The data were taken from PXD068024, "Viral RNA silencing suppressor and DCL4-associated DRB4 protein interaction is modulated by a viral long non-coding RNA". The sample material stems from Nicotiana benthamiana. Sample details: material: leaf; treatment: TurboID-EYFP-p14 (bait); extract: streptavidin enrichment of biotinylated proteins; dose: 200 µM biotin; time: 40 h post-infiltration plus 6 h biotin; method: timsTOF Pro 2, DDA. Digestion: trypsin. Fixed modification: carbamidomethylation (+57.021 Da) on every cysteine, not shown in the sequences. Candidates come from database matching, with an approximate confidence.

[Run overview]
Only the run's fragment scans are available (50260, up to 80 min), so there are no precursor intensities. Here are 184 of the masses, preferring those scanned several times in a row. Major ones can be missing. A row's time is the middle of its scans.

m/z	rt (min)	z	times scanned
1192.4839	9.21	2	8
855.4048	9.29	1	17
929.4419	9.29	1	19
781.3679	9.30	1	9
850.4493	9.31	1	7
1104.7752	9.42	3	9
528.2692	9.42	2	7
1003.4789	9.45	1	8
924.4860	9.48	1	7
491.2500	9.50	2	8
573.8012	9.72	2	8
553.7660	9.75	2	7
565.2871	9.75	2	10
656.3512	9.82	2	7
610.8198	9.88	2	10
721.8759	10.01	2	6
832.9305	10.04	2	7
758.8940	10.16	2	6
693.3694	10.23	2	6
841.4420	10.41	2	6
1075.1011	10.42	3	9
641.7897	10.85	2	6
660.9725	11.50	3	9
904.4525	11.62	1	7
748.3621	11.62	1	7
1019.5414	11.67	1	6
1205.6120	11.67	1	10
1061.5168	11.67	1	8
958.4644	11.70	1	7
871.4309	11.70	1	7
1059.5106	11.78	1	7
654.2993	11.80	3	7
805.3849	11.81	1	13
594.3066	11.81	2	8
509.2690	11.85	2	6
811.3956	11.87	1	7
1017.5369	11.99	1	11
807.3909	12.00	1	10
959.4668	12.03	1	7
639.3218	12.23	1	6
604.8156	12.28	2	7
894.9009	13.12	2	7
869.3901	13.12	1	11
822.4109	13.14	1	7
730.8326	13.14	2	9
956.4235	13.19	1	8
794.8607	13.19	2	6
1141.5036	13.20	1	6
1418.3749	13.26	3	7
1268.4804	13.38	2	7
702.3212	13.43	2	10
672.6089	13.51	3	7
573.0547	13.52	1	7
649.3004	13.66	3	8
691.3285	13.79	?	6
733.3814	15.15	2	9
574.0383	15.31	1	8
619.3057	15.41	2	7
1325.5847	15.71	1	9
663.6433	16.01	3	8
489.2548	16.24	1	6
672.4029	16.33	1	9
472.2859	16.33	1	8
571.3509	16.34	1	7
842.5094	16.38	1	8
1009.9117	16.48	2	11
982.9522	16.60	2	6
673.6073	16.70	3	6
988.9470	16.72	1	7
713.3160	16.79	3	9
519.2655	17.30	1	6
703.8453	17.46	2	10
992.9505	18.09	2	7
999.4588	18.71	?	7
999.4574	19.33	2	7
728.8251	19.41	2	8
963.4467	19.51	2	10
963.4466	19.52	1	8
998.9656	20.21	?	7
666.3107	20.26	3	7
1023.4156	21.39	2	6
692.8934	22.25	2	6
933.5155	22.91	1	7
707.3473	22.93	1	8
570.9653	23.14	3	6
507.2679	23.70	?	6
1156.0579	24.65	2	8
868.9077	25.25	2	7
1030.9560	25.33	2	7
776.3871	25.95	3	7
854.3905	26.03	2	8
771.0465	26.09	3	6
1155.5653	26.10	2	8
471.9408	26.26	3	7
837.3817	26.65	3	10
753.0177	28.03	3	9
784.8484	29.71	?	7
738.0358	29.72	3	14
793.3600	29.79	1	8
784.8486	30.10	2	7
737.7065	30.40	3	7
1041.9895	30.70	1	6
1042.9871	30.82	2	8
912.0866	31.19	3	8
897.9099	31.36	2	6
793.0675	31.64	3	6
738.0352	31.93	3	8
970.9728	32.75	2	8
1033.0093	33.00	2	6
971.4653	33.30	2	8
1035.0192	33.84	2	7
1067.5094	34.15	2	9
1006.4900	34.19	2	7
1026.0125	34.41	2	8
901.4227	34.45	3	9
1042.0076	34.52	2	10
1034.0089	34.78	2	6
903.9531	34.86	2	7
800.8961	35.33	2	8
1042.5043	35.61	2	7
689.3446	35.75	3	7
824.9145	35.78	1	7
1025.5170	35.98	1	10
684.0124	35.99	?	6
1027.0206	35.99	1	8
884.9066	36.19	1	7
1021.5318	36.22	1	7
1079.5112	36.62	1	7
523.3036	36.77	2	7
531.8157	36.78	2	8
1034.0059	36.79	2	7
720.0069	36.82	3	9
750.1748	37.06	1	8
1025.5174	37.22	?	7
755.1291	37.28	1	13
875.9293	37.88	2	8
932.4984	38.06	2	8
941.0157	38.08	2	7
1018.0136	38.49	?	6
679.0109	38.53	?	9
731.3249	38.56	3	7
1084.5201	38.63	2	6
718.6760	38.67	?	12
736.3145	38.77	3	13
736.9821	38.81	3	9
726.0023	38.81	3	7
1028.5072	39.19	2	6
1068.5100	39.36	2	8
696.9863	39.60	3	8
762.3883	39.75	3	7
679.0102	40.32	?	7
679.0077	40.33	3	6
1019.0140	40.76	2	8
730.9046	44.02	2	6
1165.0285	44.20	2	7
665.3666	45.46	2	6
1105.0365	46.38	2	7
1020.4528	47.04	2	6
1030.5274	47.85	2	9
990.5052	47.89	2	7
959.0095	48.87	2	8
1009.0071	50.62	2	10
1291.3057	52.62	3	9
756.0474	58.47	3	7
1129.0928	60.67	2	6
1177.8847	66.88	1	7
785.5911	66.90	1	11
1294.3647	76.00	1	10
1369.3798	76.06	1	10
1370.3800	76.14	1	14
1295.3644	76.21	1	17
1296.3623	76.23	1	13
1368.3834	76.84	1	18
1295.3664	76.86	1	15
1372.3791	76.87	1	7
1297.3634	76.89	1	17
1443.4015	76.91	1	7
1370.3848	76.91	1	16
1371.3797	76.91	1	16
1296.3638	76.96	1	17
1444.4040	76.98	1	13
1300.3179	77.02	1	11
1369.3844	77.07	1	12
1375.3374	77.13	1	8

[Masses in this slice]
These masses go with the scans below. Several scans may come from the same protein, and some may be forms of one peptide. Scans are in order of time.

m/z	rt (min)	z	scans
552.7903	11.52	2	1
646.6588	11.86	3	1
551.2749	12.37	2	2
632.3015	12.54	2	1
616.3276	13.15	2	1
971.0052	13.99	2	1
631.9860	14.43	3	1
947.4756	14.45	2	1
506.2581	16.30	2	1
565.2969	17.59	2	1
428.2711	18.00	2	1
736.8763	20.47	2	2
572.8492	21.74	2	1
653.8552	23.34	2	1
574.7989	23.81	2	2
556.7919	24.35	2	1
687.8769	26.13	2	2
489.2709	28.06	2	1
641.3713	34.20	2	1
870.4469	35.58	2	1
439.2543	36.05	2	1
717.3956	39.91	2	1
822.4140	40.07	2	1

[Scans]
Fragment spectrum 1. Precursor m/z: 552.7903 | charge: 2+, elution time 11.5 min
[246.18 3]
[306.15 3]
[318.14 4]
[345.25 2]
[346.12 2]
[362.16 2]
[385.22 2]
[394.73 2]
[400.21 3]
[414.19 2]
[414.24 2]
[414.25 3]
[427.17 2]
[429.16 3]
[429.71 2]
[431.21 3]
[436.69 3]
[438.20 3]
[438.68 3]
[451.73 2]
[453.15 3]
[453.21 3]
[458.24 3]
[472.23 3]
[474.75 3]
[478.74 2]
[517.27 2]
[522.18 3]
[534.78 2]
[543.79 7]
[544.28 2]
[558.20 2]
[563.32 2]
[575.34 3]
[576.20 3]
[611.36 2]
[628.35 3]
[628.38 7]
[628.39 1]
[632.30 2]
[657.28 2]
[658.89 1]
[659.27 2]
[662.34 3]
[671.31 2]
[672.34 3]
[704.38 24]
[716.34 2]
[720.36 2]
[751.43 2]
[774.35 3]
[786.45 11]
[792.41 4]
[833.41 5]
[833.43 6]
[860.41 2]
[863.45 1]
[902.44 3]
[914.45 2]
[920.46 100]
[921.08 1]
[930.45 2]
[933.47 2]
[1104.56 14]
Assignments: y(2) +VK (246.18), y(3) +V (345.25), y(5) +TE (575.34), y(6) +E (704.38), y(7) +E (833.43), y(8) +S (920.46), y(9)^2+ +I (517.27), y(8)-H2O (902.44), y(8)-H2O^2+ (451.73), parent-H2O^2+ (543.79), parent-NH3^2+ (544.28)
Top candidate: AISEETEVVK
Probability: 99%
From: Katanin p60 ATPase-containing subunit A1 (LOC104219875, A0A1U7VLT1, Nicotiana sylvestris)

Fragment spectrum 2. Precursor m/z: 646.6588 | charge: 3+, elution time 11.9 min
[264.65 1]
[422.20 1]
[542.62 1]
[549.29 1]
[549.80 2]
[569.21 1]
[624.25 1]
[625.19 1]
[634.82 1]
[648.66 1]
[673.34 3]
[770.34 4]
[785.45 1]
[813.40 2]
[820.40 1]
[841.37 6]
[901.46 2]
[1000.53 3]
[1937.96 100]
Assignments: y(6) (673.34), y(8) +DL (901.46), y(9) +V (1000.53), y(10)^2+ +P (549.29), b(7) (770.34), b(8) +A (841.37)
Top candidate: DAPRTDNAPVDLEKDGPK
Probability: 90%
From: Serine/arginine-rich splicing factor SR45 (LOC104249751, A0A1U7Z0U7, Nicotiana sylvestris)

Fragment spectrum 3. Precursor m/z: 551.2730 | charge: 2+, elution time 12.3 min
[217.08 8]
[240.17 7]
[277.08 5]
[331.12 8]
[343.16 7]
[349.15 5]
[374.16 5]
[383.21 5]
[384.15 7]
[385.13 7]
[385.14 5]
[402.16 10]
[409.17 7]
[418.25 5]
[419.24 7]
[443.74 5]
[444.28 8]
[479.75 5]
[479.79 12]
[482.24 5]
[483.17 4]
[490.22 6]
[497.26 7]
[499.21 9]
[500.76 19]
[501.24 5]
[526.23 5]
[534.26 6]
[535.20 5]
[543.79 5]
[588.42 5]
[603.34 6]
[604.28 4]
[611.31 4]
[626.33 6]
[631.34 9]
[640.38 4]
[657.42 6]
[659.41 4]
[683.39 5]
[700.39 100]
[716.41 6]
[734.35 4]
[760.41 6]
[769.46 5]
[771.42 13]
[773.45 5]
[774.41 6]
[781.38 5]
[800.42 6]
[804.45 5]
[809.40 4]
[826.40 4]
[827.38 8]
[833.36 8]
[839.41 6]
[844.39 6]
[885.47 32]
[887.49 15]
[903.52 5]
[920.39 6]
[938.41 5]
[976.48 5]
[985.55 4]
Assignments: y(5) (603.34), y(6) +P (700.39), y(7) +A (771.42), y(8) +N (885.47), y(9)^2+ +D (500.76), b(2) +TD (217.08), b(3) +N (331.12), b(4) +A (402.16), b(5) +P (499.21), b(8) +VDL (826.40), b(4)-H2O (384.15), b(4)-NH3 (385.13), b(9)-NH3 (938.41), a(4) (374.16)
Top candidate: TDNAPVDLEK
Probability: 99%
From: Serine/arginine-rich splicing factor SR45 (LOC104249751, A0A1U7Z0U7, Nicotiana sylvestris)

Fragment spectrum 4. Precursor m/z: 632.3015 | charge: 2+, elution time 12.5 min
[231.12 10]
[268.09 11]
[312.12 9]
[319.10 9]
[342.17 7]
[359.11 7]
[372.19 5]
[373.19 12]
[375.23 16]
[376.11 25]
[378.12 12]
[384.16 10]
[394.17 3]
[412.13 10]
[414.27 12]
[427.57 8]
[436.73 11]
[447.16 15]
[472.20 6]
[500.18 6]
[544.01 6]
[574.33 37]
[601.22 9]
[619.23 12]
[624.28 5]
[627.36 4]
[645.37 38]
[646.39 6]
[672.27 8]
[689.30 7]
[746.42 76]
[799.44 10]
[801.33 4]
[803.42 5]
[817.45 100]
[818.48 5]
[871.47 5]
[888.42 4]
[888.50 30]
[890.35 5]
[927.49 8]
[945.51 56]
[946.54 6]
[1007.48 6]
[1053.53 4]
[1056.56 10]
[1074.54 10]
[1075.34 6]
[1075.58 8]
Assignments: y(3) +LSR (375.23), y(5) +QA (574.33), y(6) +A (645.37), y(7) +T (746.42), y(8) +A (817.45), y(9) +A (888.50), y(10) +G (945.51), y(11) +E (1074.54), b(2) +[+42.0106]-M[+15.9949]E (319.10), b(3) +G (376.11), b(4) +A (447.16), b(6) +AT (619.23), y(6)-H2O (627.36), y(8)-H2O (799.44), y(9)-NH3 (871.47), y(10)-H2O (927.49), y(11)-H2O (1056.56), b(3)-CH4SO (312.12), b(5)-H2O (500.18), b(6)-H2O (601.22), b(7)-H2O (672.27), internal-ATAQ (372.19)
Top candidate: [+42.0106]-M[+15.9949]EGAATAQALSR
Probability: 99%
From: 6-phosphogluconate dehydrogenase, decarboxylating (LOC107777046, A0A1S3YKL6, Nicotiana tabacum)

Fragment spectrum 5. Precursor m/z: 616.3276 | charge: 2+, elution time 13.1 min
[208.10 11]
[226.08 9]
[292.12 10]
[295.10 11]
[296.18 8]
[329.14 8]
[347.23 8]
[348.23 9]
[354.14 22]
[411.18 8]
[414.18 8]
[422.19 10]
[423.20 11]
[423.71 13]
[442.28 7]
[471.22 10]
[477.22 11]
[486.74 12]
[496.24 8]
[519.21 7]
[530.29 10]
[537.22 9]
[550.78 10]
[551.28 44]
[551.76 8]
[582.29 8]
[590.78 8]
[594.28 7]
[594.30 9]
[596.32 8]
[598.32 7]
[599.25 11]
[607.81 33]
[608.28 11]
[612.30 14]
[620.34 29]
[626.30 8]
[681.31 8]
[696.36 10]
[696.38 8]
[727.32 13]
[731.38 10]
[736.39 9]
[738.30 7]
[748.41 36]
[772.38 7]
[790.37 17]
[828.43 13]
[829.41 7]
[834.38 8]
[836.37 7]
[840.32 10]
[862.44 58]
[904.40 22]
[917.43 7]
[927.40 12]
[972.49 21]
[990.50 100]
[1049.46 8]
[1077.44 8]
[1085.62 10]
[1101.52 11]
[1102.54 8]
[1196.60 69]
Assignments: none
Top candidate: unassigned

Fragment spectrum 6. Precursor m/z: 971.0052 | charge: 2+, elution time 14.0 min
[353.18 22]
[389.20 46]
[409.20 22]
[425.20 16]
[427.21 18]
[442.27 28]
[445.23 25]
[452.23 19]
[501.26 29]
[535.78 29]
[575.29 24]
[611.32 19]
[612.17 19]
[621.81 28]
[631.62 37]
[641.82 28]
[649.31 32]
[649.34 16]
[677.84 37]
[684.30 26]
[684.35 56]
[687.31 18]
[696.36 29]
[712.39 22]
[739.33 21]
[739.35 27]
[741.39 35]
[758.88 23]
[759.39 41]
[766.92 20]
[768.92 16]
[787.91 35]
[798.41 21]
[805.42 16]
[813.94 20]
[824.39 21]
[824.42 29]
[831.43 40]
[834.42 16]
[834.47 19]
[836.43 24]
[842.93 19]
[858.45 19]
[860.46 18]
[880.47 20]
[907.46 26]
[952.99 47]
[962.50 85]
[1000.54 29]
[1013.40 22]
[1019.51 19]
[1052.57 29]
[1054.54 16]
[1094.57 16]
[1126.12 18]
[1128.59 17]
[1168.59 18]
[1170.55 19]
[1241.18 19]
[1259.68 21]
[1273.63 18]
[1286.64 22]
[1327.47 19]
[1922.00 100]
Assignments: none
Top candidate: unknown

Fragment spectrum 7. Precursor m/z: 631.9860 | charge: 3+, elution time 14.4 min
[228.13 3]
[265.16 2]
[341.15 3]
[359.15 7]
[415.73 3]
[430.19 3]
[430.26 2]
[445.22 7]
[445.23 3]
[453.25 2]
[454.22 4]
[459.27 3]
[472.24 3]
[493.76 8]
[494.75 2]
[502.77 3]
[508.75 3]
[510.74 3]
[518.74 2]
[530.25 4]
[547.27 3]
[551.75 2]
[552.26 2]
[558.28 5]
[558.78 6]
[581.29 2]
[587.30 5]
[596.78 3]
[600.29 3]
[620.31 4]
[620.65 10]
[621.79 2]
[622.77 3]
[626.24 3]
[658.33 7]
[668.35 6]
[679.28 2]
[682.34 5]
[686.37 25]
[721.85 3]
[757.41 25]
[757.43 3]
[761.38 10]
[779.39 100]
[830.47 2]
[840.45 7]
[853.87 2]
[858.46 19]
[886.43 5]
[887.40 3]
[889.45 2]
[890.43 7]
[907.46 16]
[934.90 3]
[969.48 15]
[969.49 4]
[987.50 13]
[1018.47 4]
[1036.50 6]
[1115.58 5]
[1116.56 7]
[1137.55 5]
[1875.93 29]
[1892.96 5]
Assignments: y(5) (581.29), y(6) +T (682.34), y(7) +P (779.39), y(8) +Q (907.46), y(8)^2+ (454.22), y(9) +E (1036.50), y(9)^2+ (518.74), y(10) +T (1137.55), b(5) (587.30), b(6) +V (686.37), b(7) +A (757.41), b(8) +T (858.46), b(9) +E (987.50), b(10) +Q (1115.58), b(10)^2+ (558.28), b(13)^2+ +PTE (721.85), y(7)-H2O (761.38), y(8)-H2O (889.45), y(8)-NH3 (890.43), y(8)-H2O^2+ (445.22), y(9)-H2O (1018.47), b(6)-H2O (668.35), b(8)-H2O (840.45), b(9)-H2O (969.49), internal-TEQ (359.15), internal-ATEQ (430.19), b(10)^2+ 13C (558.78)
Top candidate: TKEVEVATEQPTEFSAK
Probability: 99%
From: Aquaporin PIP2-4 (LOC104229290, A0A1U7WNQ1, Nicotiana sylvestris)

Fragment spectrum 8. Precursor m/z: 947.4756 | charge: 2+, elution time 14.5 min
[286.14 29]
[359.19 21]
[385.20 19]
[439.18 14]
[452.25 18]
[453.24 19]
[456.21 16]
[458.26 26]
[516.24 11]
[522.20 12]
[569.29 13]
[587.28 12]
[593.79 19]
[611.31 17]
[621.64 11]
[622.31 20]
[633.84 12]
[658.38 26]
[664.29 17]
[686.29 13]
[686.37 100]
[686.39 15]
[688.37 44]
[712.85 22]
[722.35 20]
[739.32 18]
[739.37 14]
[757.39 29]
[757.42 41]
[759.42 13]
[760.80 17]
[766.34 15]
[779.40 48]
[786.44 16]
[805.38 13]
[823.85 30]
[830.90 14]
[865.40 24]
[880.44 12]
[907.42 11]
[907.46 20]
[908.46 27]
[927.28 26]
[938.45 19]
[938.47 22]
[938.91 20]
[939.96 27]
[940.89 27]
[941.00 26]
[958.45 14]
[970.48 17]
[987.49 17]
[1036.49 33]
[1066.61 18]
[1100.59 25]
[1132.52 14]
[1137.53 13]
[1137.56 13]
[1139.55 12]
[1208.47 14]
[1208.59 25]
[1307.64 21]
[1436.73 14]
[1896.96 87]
The same neutral mass as scan 7, in a different charge state and at about the same time. The peaks in common include that scan's b(6), b(7), b(9), y(7), y(8), y(9) and y(10).
Assignments: y(4) (452.25), y(7) +PTE (779.40), y(8) +Q (907.46), y(9) +E (1036.49), y(10) +T (1137.53), y(11) +A (1208.59), y(12) +V (1307.64), b(3) +TKE (359.19), b(4) +V (458.26), b(6) +EV (686.37), b(7) +A (757.42), b(9) +TE (987.49), b(5)-H2O (569.29), b(9)-NH3 (970.48), b(13)-H2O^2+ (712.85), b(16)-H2O^2+ (865.40), parent-H2O^2+ (938.47), internal-TEQP (456.21)
Top candidate: TKEVEVATEQPTEFSAK
Probability: 99%
From: Aquaporin PIP2-4 (LOC104229290, A0A1U7WNQ1, Nicotiana sylvestris)

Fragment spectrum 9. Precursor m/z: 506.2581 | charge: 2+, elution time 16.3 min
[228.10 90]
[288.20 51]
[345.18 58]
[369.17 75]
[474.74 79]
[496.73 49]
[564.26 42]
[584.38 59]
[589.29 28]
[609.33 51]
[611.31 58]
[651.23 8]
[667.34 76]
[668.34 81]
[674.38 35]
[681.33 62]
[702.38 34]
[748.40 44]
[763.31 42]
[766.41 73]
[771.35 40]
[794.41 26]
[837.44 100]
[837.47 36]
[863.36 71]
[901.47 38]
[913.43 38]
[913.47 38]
Assignments: y(2) +LR (288.20), y(5) +ESY (667.34), y(6) +V (766.41), y(7) +A (837.44), b(4) (345.18), y(6)-H2O (748.40), b(3)-H2O (228.10)
Top candidate: SSAVESYLR
Probability: 99%
From: AP-4 complex subunit epsilon (LOC107776976, A0A1S3YJK6, Nicotiana tabacum)

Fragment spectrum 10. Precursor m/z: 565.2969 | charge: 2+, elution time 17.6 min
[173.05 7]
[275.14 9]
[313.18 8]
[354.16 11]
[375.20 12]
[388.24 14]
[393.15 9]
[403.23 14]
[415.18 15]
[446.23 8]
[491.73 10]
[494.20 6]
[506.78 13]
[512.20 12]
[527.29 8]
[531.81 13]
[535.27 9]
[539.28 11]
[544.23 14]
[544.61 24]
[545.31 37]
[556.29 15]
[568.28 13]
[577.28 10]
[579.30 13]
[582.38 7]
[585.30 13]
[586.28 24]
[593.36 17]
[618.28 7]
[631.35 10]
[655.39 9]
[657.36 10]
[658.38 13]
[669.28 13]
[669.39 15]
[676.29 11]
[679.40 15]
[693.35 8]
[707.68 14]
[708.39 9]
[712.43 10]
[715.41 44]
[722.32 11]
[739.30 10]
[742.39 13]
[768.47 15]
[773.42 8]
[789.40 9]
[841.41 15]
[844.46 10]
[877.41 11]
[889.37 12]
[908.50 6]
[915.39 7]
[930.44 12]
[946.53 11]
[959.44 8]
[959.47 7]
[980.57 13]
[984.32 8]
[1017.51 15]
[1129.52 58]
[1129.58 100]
Assignments: y(5) (545.31), y(6) +L (658.38), y(7) +G (715.41), y(8) +E (844.46), y(9) +D (959.47), b(4) (415.18), b(6) +GL (585.30), y(5)-H2O (527.29), parent-H2O^2+ (556.29), parent (1129.58)
Top candidate: LGDEGLVVDGR
Probability: 99%
From: RNA-binding protein 5 isoform X1 (LOC104249568, A0A1U7YQR6, Nicotiana sylvestris)

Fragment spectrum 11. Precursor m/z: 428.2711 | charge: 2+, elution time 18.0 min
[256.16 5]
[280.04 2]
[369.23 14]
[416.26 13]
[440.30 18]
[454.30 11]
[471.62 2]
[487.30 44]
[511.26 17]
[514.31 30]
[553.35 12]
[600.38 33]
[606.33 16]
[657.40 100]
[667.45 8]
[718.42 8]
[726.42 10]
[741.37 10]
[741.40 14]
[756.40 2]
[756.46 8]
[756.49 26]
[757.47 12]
Assignments: y(3) +IQR (416.26), y(4) +A (487.30), y(5) +L (600.38), y(6) +G (657.40), y(7) +V (756.46), b(3) +VVG (256.16)
Top candidate: VVGLAIQR
Probability: 99%
From: 6-phosphogluconate dehydrogenase, decarboxylating (LOC107777046, A0A1S3YKL6, Nicotiana tabacum)

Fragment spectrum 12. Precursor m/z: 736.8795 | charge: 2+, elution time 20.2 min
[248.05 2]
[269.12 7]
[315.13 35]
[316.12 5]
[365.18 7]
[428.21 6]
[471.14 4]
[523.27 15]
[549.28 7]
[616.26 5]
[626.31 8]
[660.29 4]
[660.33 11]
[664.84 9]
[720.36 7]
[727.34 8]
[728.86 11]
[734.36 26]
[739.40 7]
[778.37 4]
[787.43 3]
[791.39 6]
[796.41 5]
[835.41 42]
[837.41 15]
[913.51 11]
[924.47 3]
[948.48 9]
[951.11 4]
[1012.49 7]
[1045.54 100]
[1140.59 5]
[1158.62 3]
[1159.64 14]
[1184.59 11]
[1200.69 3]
Assignments: y(4) (549.28), y(6) +GQ (734.36), y(7) +T (835.41), y(8) +L (948.48), y(9) +P (1045.54), y(9)^2+ (523.27), y(10) +L (1158.62), b(3) +EGQ (315.13), b(4) +L (428.21), b(7) +PLT (739.40), b(8) +G (796.41), b(9) +Q (924.47), y(10)-H2O (1140.59)
Top candidate: EGQLPLTGQYNPR
Probability: 99%
From: 6-phosphogluconate dehydrogenase, decarboxylating (LOC107777046, A0A1S3YKL6, Nicotiana tabacum)

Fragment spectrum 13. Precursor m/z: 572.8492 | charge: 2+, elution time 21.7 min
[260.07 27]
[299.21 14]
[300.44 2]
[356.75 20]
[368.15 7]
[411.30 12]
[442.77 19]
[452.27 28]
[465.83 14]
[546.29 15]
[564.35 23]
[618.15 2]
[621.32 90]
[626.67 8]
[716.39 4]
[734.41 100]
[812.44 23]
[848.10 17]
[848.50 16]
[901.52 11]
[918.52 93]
Assignments: y(6) (621.32), y(7) +L (734.41), y(9) +AL (918.52), b(4) (411.30), y(5)-H2O (546.29), y(7)-H2O (716.39)
Top candidate: ILALLGSSDKK
Probability: 90%
From: AP-4 complex subunit epsilon (LOC107776976, A0A1S3YJK6, Nicotiana tabacum)

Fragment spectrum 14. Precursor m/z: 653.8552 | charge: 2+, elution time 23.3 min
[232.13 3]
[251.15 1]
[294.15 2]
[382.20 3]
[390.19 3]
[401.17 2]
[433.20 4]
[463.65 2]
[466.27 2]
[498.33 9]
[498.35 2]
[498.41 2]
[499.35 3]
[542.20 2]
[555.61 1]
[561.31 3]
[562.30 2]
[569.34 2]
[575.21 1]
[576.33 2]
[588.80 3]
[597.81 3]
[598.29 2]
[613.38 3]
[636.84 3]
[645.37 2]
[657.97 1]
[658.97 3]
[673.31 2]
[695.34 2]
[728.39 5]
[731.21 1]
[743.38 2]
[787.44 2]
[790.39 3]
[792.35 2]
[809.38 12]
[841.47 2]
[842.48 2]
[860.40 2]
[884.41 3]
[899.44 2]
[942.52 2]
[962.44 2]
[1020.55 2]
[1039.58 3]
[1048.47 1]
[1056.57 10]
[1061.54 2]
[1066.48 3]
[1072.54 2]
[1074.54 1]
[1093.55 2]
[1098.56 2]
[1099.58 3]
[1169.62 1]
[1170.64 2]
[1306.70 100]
Assignments: y(4) (498.33), y(5) +D (613.38), y(6) +D (728.39), y(7) +L (841.47), y(8) +T (942.52), y(9) +N (1056.57), b(2) +HL (251.15), b(7) (809.38), y(10)-H2O^2+ (576.33), b(5)-H2O (561.31), b(5)-NH3 (562.30), b(7)-NH3 (792.35), parent (1306.70)
Top candidate: HLNTLDDPLIR
Probability: 99%
From: Katanin p60 ATPase-containing subunit A1 (LOC104219875, A0A1U7VLT1, Nicotiana sylvestris)

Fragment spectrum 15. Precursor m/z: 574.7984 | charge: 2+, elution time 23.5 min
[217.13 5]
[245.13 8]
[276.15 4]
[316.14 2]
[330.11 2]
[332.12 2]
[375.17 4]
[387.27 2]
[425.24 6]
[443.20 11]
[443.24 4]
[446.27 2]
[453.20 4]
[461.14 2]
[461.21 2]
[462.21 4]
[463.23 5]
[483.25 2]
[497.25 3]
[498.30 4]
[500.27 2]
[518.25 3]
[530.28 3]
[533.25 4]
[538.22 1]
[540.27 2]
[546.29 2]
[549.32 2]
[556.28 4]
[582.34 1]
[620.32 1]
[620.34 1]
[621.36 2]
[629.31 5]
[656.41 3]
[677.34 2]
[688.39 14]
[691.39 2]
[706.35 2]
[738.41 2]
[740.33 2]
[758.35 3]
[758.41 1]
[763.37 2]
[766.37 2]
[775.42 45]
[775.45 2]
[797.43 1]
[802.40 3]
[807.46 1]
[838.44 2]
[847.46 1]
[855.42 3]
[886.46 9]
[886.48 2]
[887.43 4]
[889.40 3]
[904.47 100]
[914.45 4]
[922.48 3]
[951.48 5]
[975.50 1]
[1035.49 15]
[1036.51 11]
Assignments: y(2) +EK (276.15), y(4) +DA (462.21), y(6) +II (688.39), y(7) +S (775.42), y(8) +E (904.47), y(9) +M (1035.49), y(9)^2+ (518.25), b(2) +LM (245.13), b(4) +ES (461.21), b(7) +IID (802.40), y(8)-H2O (886.46), y(8)-NH3 (887.43), b(4)-H2O (443.20), b(5)-H2O (556.28), b(8)-H2O (855.42), a(2) (217.13)
Top candidate: LMESIIDAEK
Probability: 99%
From: guanylate kinase (LOC104214115, A0A1U7VAN3, Nicotiana sylvestris)

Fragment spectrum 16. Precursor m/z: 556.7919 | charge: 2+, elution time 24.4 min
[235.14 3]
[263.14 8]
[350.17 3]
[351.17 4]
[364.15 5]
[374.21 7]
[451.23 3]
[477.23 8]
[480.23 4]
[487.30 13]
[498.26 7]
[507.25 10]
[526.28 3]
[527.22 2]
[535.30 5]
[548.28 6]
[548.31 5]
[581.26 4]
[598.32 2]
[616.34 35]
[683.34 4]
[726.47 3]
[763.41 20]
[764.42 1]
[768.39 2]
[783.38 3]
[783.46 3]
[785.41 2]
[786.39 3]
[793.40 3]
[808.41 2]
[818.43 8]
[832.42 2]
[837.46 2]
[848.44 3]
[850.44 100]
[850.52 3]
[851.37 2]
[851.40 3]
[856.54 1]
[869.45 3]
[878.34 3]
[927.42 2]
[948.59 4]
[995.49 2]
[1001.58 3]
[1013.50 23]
Assignments: y(4) (374.21), y(5) +I (487.30), y(6) +E (616.34), y(7) +F (763.41), y(8) +S (850.44), y(9) +Y (1013.50), y(9)^2+ (507.25), b(2) +VY (263.14), b(3) +S (350.17), y(6)-H2O (598.32), y(8)-H2O (832.42), y(9)-H2O (995.49), a(2) (235.14), parent-NH3^2+ (548.28), internal-SFEI (477.23)
Top candidate: VYSFEIAAGR
Probability: 99%
From: AP-4 complex subunit epsilon (LOC107776976, A0A1S3YJK6, Nicotiana tabacum)

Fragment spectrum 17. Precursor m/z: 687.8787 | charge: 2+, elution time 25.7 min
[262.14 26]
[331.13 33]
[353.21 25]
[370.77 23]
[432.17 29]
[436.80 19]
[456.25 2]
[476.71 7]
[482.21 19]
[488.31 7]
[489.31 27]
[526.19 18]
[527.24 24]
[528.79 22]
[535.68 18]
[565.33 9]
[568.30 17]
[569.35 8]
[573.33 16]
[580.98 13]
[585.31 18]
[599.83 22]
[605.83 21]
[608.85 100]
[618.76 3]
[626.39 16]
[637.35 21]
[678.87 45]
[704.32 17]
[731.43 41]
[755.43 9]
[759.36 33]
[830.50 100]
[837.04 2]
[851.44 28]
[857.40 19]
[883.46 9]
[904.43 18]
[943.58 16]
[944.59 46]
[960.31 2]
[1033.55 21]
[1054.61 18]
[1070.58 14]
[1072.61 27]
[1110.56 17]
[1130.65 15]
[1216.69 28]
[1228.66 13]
Assignments: y(2) +DK (262.14), y(4) +IL (488.31), y(6) +DK (731.43), y(7) +V (830.50), y(8) +L (943.58), y(9) +E (1072.61), y(10)^2+ +G (565.33), y(11) +S (1216.69), y(11)^2+ (608.85), y(12)^2+ +G (637.35), b(5) (432.17), b(8) +LVD (759.36), b(12) (1228.66), y(9)-H2O (1054.61), y(11)-H2O^2+ (599.83), b(6)-H2O (527.24), parent-H2O^2+ (678.87)
Top candidate: TGSGELVDKILDK
Probability: 99%
From: 6-phosphogluconate dehydrogenase, decarboxylating (LOC107777046, A0A1S3YKL6, Nicotiana tabacum)

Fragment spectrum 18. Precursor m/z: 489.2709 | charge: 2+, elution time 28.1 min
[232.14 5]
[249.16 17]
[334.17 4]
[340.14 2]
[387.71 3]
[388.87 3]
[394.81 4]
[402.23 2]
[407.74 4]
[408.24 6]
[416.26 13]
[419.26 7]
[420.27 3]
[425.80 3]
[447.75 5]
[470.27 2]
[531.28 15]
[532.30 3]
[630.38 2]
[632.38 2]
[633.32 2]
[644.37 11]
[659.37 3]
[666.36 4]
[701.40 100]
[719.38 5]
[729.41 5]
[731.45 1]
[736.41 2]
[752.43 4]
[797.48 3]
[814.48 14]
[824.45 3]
Assignments: y(2) +GR (232.14), y(4) +AL (416.26), y(5) +D (531.28), y(6) +I (644.37), y(7) +G (701.40), y(8) +L (814.48), y(8)^2+ (407.74), b(3) +YLG (334.17), b(6) +IDA (633.32), a(2) (249.16)
Top candidate: YLGIDALGR
Probability: 99%
From: AP-4 complex subunit epsilon (LOC107776976, A0A1S3YJK6, Nicotiana tabacum)

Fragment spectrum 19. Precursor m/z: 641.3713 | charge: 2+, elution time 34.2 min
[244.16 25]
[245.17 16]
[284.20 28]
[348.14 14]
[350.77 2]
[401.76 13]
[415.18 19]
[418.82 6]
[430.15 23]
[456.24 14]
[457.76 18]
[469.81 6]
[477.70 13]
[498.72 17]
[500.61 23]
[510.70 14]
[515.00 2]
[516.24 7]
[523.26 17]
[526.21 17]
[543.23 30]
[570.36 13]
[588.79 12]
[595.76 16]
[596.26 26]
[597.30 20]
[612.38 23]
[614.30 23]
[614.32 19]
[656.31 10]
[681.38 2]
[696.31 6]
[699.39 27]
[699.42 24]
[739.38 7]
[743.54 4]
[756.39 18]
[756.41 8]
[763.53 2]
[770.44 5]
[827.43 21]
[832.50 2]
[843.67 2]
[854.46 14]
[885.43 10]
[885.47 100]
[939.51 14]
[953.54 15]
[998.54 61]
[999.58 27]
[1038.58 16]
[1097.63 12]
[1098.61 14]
Assignments: y(5) (570.36), y(6) +E (699.39), y(7) +A (770.44), y(8) +D (885.47), y(9) +L (998.54), y(10) +V (1097.63), b(3) +ALV (284.20), b(9) (939.51), b(10) +V (1038.58), y(6)-H2O (681.38), internal-DAEN (430.15)
Top candidate: ALVLDAENIVPK
Probability: 70%
Other contenders: ALVLDADNLIPK 30%
The fragments do not clearly separate these candidates.
From: Pathogenesis-related protein STH-2-like (LOC104242108, A0A1U7Y0I1, Nicotiana sylvestris), if the peptide is right

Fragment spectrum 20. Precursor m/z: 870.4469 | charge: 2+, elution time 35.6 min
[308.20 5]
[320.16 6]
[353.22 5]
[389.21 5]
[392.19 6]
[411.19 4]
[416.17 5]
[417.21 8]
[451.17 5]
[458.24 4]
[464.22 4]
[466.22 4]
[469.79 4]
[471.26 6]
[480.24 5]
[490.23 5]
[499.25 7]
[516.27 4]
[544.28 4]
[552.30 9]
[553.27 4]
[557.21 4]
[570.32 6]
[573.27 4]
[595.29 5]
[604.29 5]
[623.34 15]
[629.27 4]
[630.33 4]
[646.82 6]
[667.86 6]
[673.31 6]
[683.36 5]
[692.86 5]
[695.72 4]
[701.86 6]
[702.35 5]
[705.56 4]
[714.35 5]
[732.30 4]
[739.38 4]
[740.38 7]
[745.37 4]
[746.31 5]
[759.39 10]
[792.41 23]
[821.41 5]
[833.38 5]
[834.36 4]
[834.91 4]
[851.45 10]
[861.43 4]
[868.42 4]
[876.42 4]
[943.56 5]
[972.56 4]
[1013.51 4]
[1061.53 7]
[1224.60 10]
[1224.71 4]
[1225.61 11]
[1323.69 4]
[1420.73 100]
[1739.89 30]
Assignments: y(4) (552.30), y(5) +A (623.34), y(7) +LD (851.45), y(11) (1224.60), y(12) +V (1323.69), y(13) +P (1420.73), y(14)^2+ +Y (792.41), b(3) +VGY (320.16), b(4) +P (417.21), y(11)-NH3^2+ (604.29), y(13)-H2O^2+ (701.86), y(13)-NH3^2+ (702.35), parent-H2O^2+ (861.43), parent (1739.89), internal-PVSTN (499.25), y(11) 13C (1225.61)
Top candidate: VGYPVSTNALDALYEK
Probability: 90%
From: Dihydrolipoamide acetyltransferase component of pyruvate dehydrogenase complex (LOC107764742, A0A1S3XFZ4, Nicotiana tabacum)

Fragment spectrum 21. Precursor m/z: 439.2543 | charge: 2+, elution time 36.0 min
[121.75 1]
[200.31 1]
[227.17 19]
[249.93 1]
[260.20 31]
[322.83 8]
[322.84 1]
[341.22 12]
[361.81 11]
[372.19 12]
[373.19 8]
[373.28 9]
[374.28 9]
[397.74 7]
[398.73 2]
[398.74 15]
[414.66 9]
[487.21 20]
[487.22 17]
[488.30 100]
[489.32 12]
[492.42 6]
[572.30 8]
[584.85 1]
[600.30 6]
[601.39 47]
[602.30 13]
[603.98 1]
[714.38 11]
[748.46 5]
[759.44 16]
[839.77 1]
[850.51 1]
Assignments: y(2) +IK (260.20), y(3) +L (373.28), y(4) +D (488.30), y(5) +L (601.39), y(6) +F (748.46), b(3)-H2O (372.19), b(4)-H2O (487.22), b(5)-H2O (600.30)
Top candidate: EFLDLIK
Probability: 65%
Other contenders: EFIDIIK 30%
Mass alone cannot separate the I and L versions.
From: AP-4 complex subunit epsilon (LOC107776976, A0A1S3YJK6, Nicotiana tabacum)

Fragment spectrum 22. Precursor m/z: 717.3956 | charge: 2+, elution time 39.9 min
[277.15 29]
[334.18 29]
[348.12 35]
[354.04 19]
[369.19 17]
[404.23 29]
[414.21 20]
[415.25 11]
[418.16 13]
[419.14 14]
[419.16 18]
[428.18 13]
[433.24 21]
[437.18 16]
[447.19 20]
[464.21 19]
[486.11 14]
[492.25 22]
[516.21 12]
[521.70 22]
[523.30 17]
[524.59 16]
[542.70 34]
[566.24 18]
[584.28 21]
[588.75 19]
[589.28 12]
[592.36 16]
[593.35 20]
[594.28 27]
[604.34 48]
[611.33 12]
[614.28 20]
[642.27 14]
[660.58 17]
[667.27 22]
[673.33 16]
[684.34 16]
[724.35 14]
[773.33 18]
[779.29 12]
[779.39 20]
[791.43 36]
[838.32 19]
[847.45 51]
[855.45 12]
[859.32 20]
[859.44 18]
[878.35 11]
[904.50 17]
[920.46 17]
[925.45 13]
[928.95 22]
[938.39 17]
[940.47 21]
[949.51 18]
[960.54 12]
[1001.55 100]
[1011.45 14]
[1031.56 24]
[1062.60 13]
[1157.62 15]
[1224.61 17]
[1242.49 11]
Assignments: y(7) (791.43), y(8) +L (904.50), y(9) +P (1001.55), y(11) +GV (1157.62), b(2) +LY (277.15), b(3) +G (334.18), b(4) +V (433.24), y(6)-NH3 (673.33)
Top candidate: LYGVPLTDLDSIK
Probability: 90%
From: Uncharacterized aarF domain-containing protein kinase At5g05200, chloroplastic (LOC104211589, A0A1U7V9L8, Nicotiana sylvestris)

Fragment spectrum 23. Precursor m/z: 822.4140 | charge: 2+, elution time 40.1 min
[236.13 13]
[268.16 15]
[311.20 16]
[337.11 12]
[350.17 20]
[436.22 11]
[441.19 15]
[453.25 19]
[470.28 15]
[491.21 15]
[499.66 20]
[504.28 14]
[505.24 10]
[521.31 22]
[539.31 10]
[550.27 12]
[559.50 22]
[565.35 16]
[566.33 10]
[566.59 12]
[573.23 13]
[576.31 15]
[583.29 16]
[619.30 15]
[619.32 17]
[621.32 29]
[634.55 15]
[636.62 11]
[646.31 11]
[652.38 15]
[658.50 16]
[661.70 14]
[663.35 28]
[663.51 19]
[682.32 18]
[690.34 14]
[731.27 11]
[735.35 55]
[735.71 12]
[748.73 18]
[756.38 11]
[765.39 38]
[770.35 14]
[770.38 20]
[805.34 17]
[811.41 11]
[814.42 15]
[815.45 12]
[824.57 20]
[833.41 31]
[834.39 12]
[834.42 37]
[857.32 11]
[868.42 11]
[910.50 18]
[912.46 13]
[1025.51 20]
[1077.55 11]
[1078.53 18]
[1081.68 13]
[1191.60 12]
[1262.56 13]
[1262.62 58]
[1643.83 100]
Assignments: y(5) (619.32), y(7) +VD (833.41), y(9) +LM (1077.55), y(10) +N (1191.60), y(11) +A (1262.62), y(14)^2+ +PGL (765.39), b(5) (453.25), b(8) +NLM (811.41), b(9) +V (910.50), b(10) +D (1025.51), y(4)-NH3 (505.24), y(14)-H2O^2+ (756.38), b(5)-NH3 (436.22), b(6)-NH3 (550.27), b(7)-NH3 (663.35), parent (1643.83), internal-PGL (268.16), internal-PGLANL (566.33)
Top candidate: NPGLANLMVDPEFAR
Probability: 99%
From: 6-phosphogluconate dehydrogenase, decarboxylating (LOC107777046, A0A1S3YKL6, Nicotiana tabacum)

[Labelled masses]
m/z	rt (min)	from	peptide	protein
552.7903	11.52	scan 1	AISEETEVVK	Katanin p60 ATPase-containing subunit A1 (A0A1U7VLT1)
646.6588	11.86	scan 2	DAPRTDNAPVDLEKDGPK	Serine/arginine-rich splicing factor SR45 (A0A1U7Z0U7)
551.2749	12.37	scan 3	TDNAPVDLEK	Serine/arginine-rich splicing factor SR45 (A0A1U7Z0U7)
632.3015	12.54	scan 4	[+42.0106]-M[+15.9949]EGAATAQALSR	6-phosphogluconate dehydrogenase, decarboxylating (A0A1S3YKL6)
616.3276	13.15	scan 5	unknown	-
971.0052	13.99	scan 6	unknown	-
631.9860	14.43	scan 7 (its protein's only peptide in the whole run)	TKEVEVATEQPTEFSAK	Aquaporin PIP2-4 (A0A1U7WNQ1) (rests on one peptide)
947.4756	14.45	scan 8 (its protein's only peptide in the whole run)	TKEVEVATEQPTEFSAK	Aquaporin PIP2-4 (A0A1U7WNQ1) (rests on one peptide)
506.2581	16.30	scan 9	SSAVESYLR	AP-4 complex subunit epsilon (A0A1S3YJK6)
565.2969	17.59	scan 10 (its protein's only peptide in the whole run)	LGDEGLVVDGR	RNA-binding protein 5 isoform X1 (A0A1U7YQR6) (rests on one peptide)
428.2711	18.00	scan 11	VVGLAIQR	6-phosphogluconate dehydrogenase, decarboxylating (A0A1S3YKL6)
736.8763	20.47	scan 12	EGQLPLTGQYNPR	6-phosphogluconate dehydrogenase, decarboxylating (A0A1S3YKL6)
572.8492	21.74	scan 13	ILALLGSSDKK	AP-4 complex subunit epsilon (A0A1S3YJK6)
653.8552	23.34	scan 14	HLNTLDDPLIR	Katanin p60 ATPase-containing subunit A1 (A0A1U7VLT1)
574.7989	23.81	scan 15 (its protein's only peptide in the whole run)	LMESIIDAEK	guanylate kinase (A0A1U7VAN3) (rests on one peptide)
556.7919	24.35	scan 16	VYSFEIAAGR	AP-4 complex subunit epsilon (A0A1S3YJK6)
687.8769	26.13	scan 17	TGSGELVDKILDK	6-phosphogluconate dehydrogenase, decarboxylating (A0A1S3YKL6)
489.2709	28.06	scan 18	YLGIDALGR	AP-4 complex subunit epsilon (A0A1S3YJK6)
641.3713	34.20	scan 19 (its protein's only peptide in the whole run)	ALVLDAENIVPK (uncertain)	Pathogenesis-related protein STH-2-like (A0A1U7Y0I1), if the peptide is right (rests on one peptide)
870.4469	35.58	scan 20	VGYPVSTNALDALYEK	Dihydrolipoamide acetyltransferase component of pyruvate dehydrogenase complex (A0A1S3XFZ4)
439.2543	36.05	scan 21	EFLDLIK (I or L uncertain)	AP-4 complex subunit epsilon (A0A1S3YJK6)
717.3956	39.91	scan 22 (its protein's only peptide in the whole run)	LYGVPLTDLDSIK	Uncharacterized aarF domain-containing protein kinase At5g05200, chloroplastic (A0A1U7V9L8) (rests on one peptide)
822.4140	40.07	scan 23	NPGLANLMVDPEFAR	6-phosphogluconate dehydrogenase, decarboxylating (A0A1S3YKL6)

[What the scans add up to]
- Scans 1 and 14: 2 peptides of Katanin p60 ATPase-containing subunit A1 (LOC104219875, A0A1U7VLT1, Nicotiana sylvestris). These scans cover residues 42-52 and 61-70 of its 519 residues.
- Scans 2 and 3: 2 peptides of Serine/arginine-rich splicing factor SR45 (LOC104249751, A0A1U7Z0U7, Nicotiana sylvestris). These scans cover residues 200-217 of its 415 residues.
- Scans 4, 11, 12, 17 and 23: 5 peptides of 6-phosphogluconate dehydrogenase, decarboxylating (LOC107777046, A0A1S3YKL6, Nicotiana tabacum). These scans cover residues 1-12, 56-68, 255-267, 401-415 and 427-434 of its 495 residues.
- Scans 9, 13, 16, 18 and 21: 5 peptides of AP-4 complex subunit epsilon (LOC107776976, A0A1S3YJK6, Nicotiana tabacum). These scans cover residues 12-18, 257-267, 331-339, 475-483 and 545-554 of its 972 residues.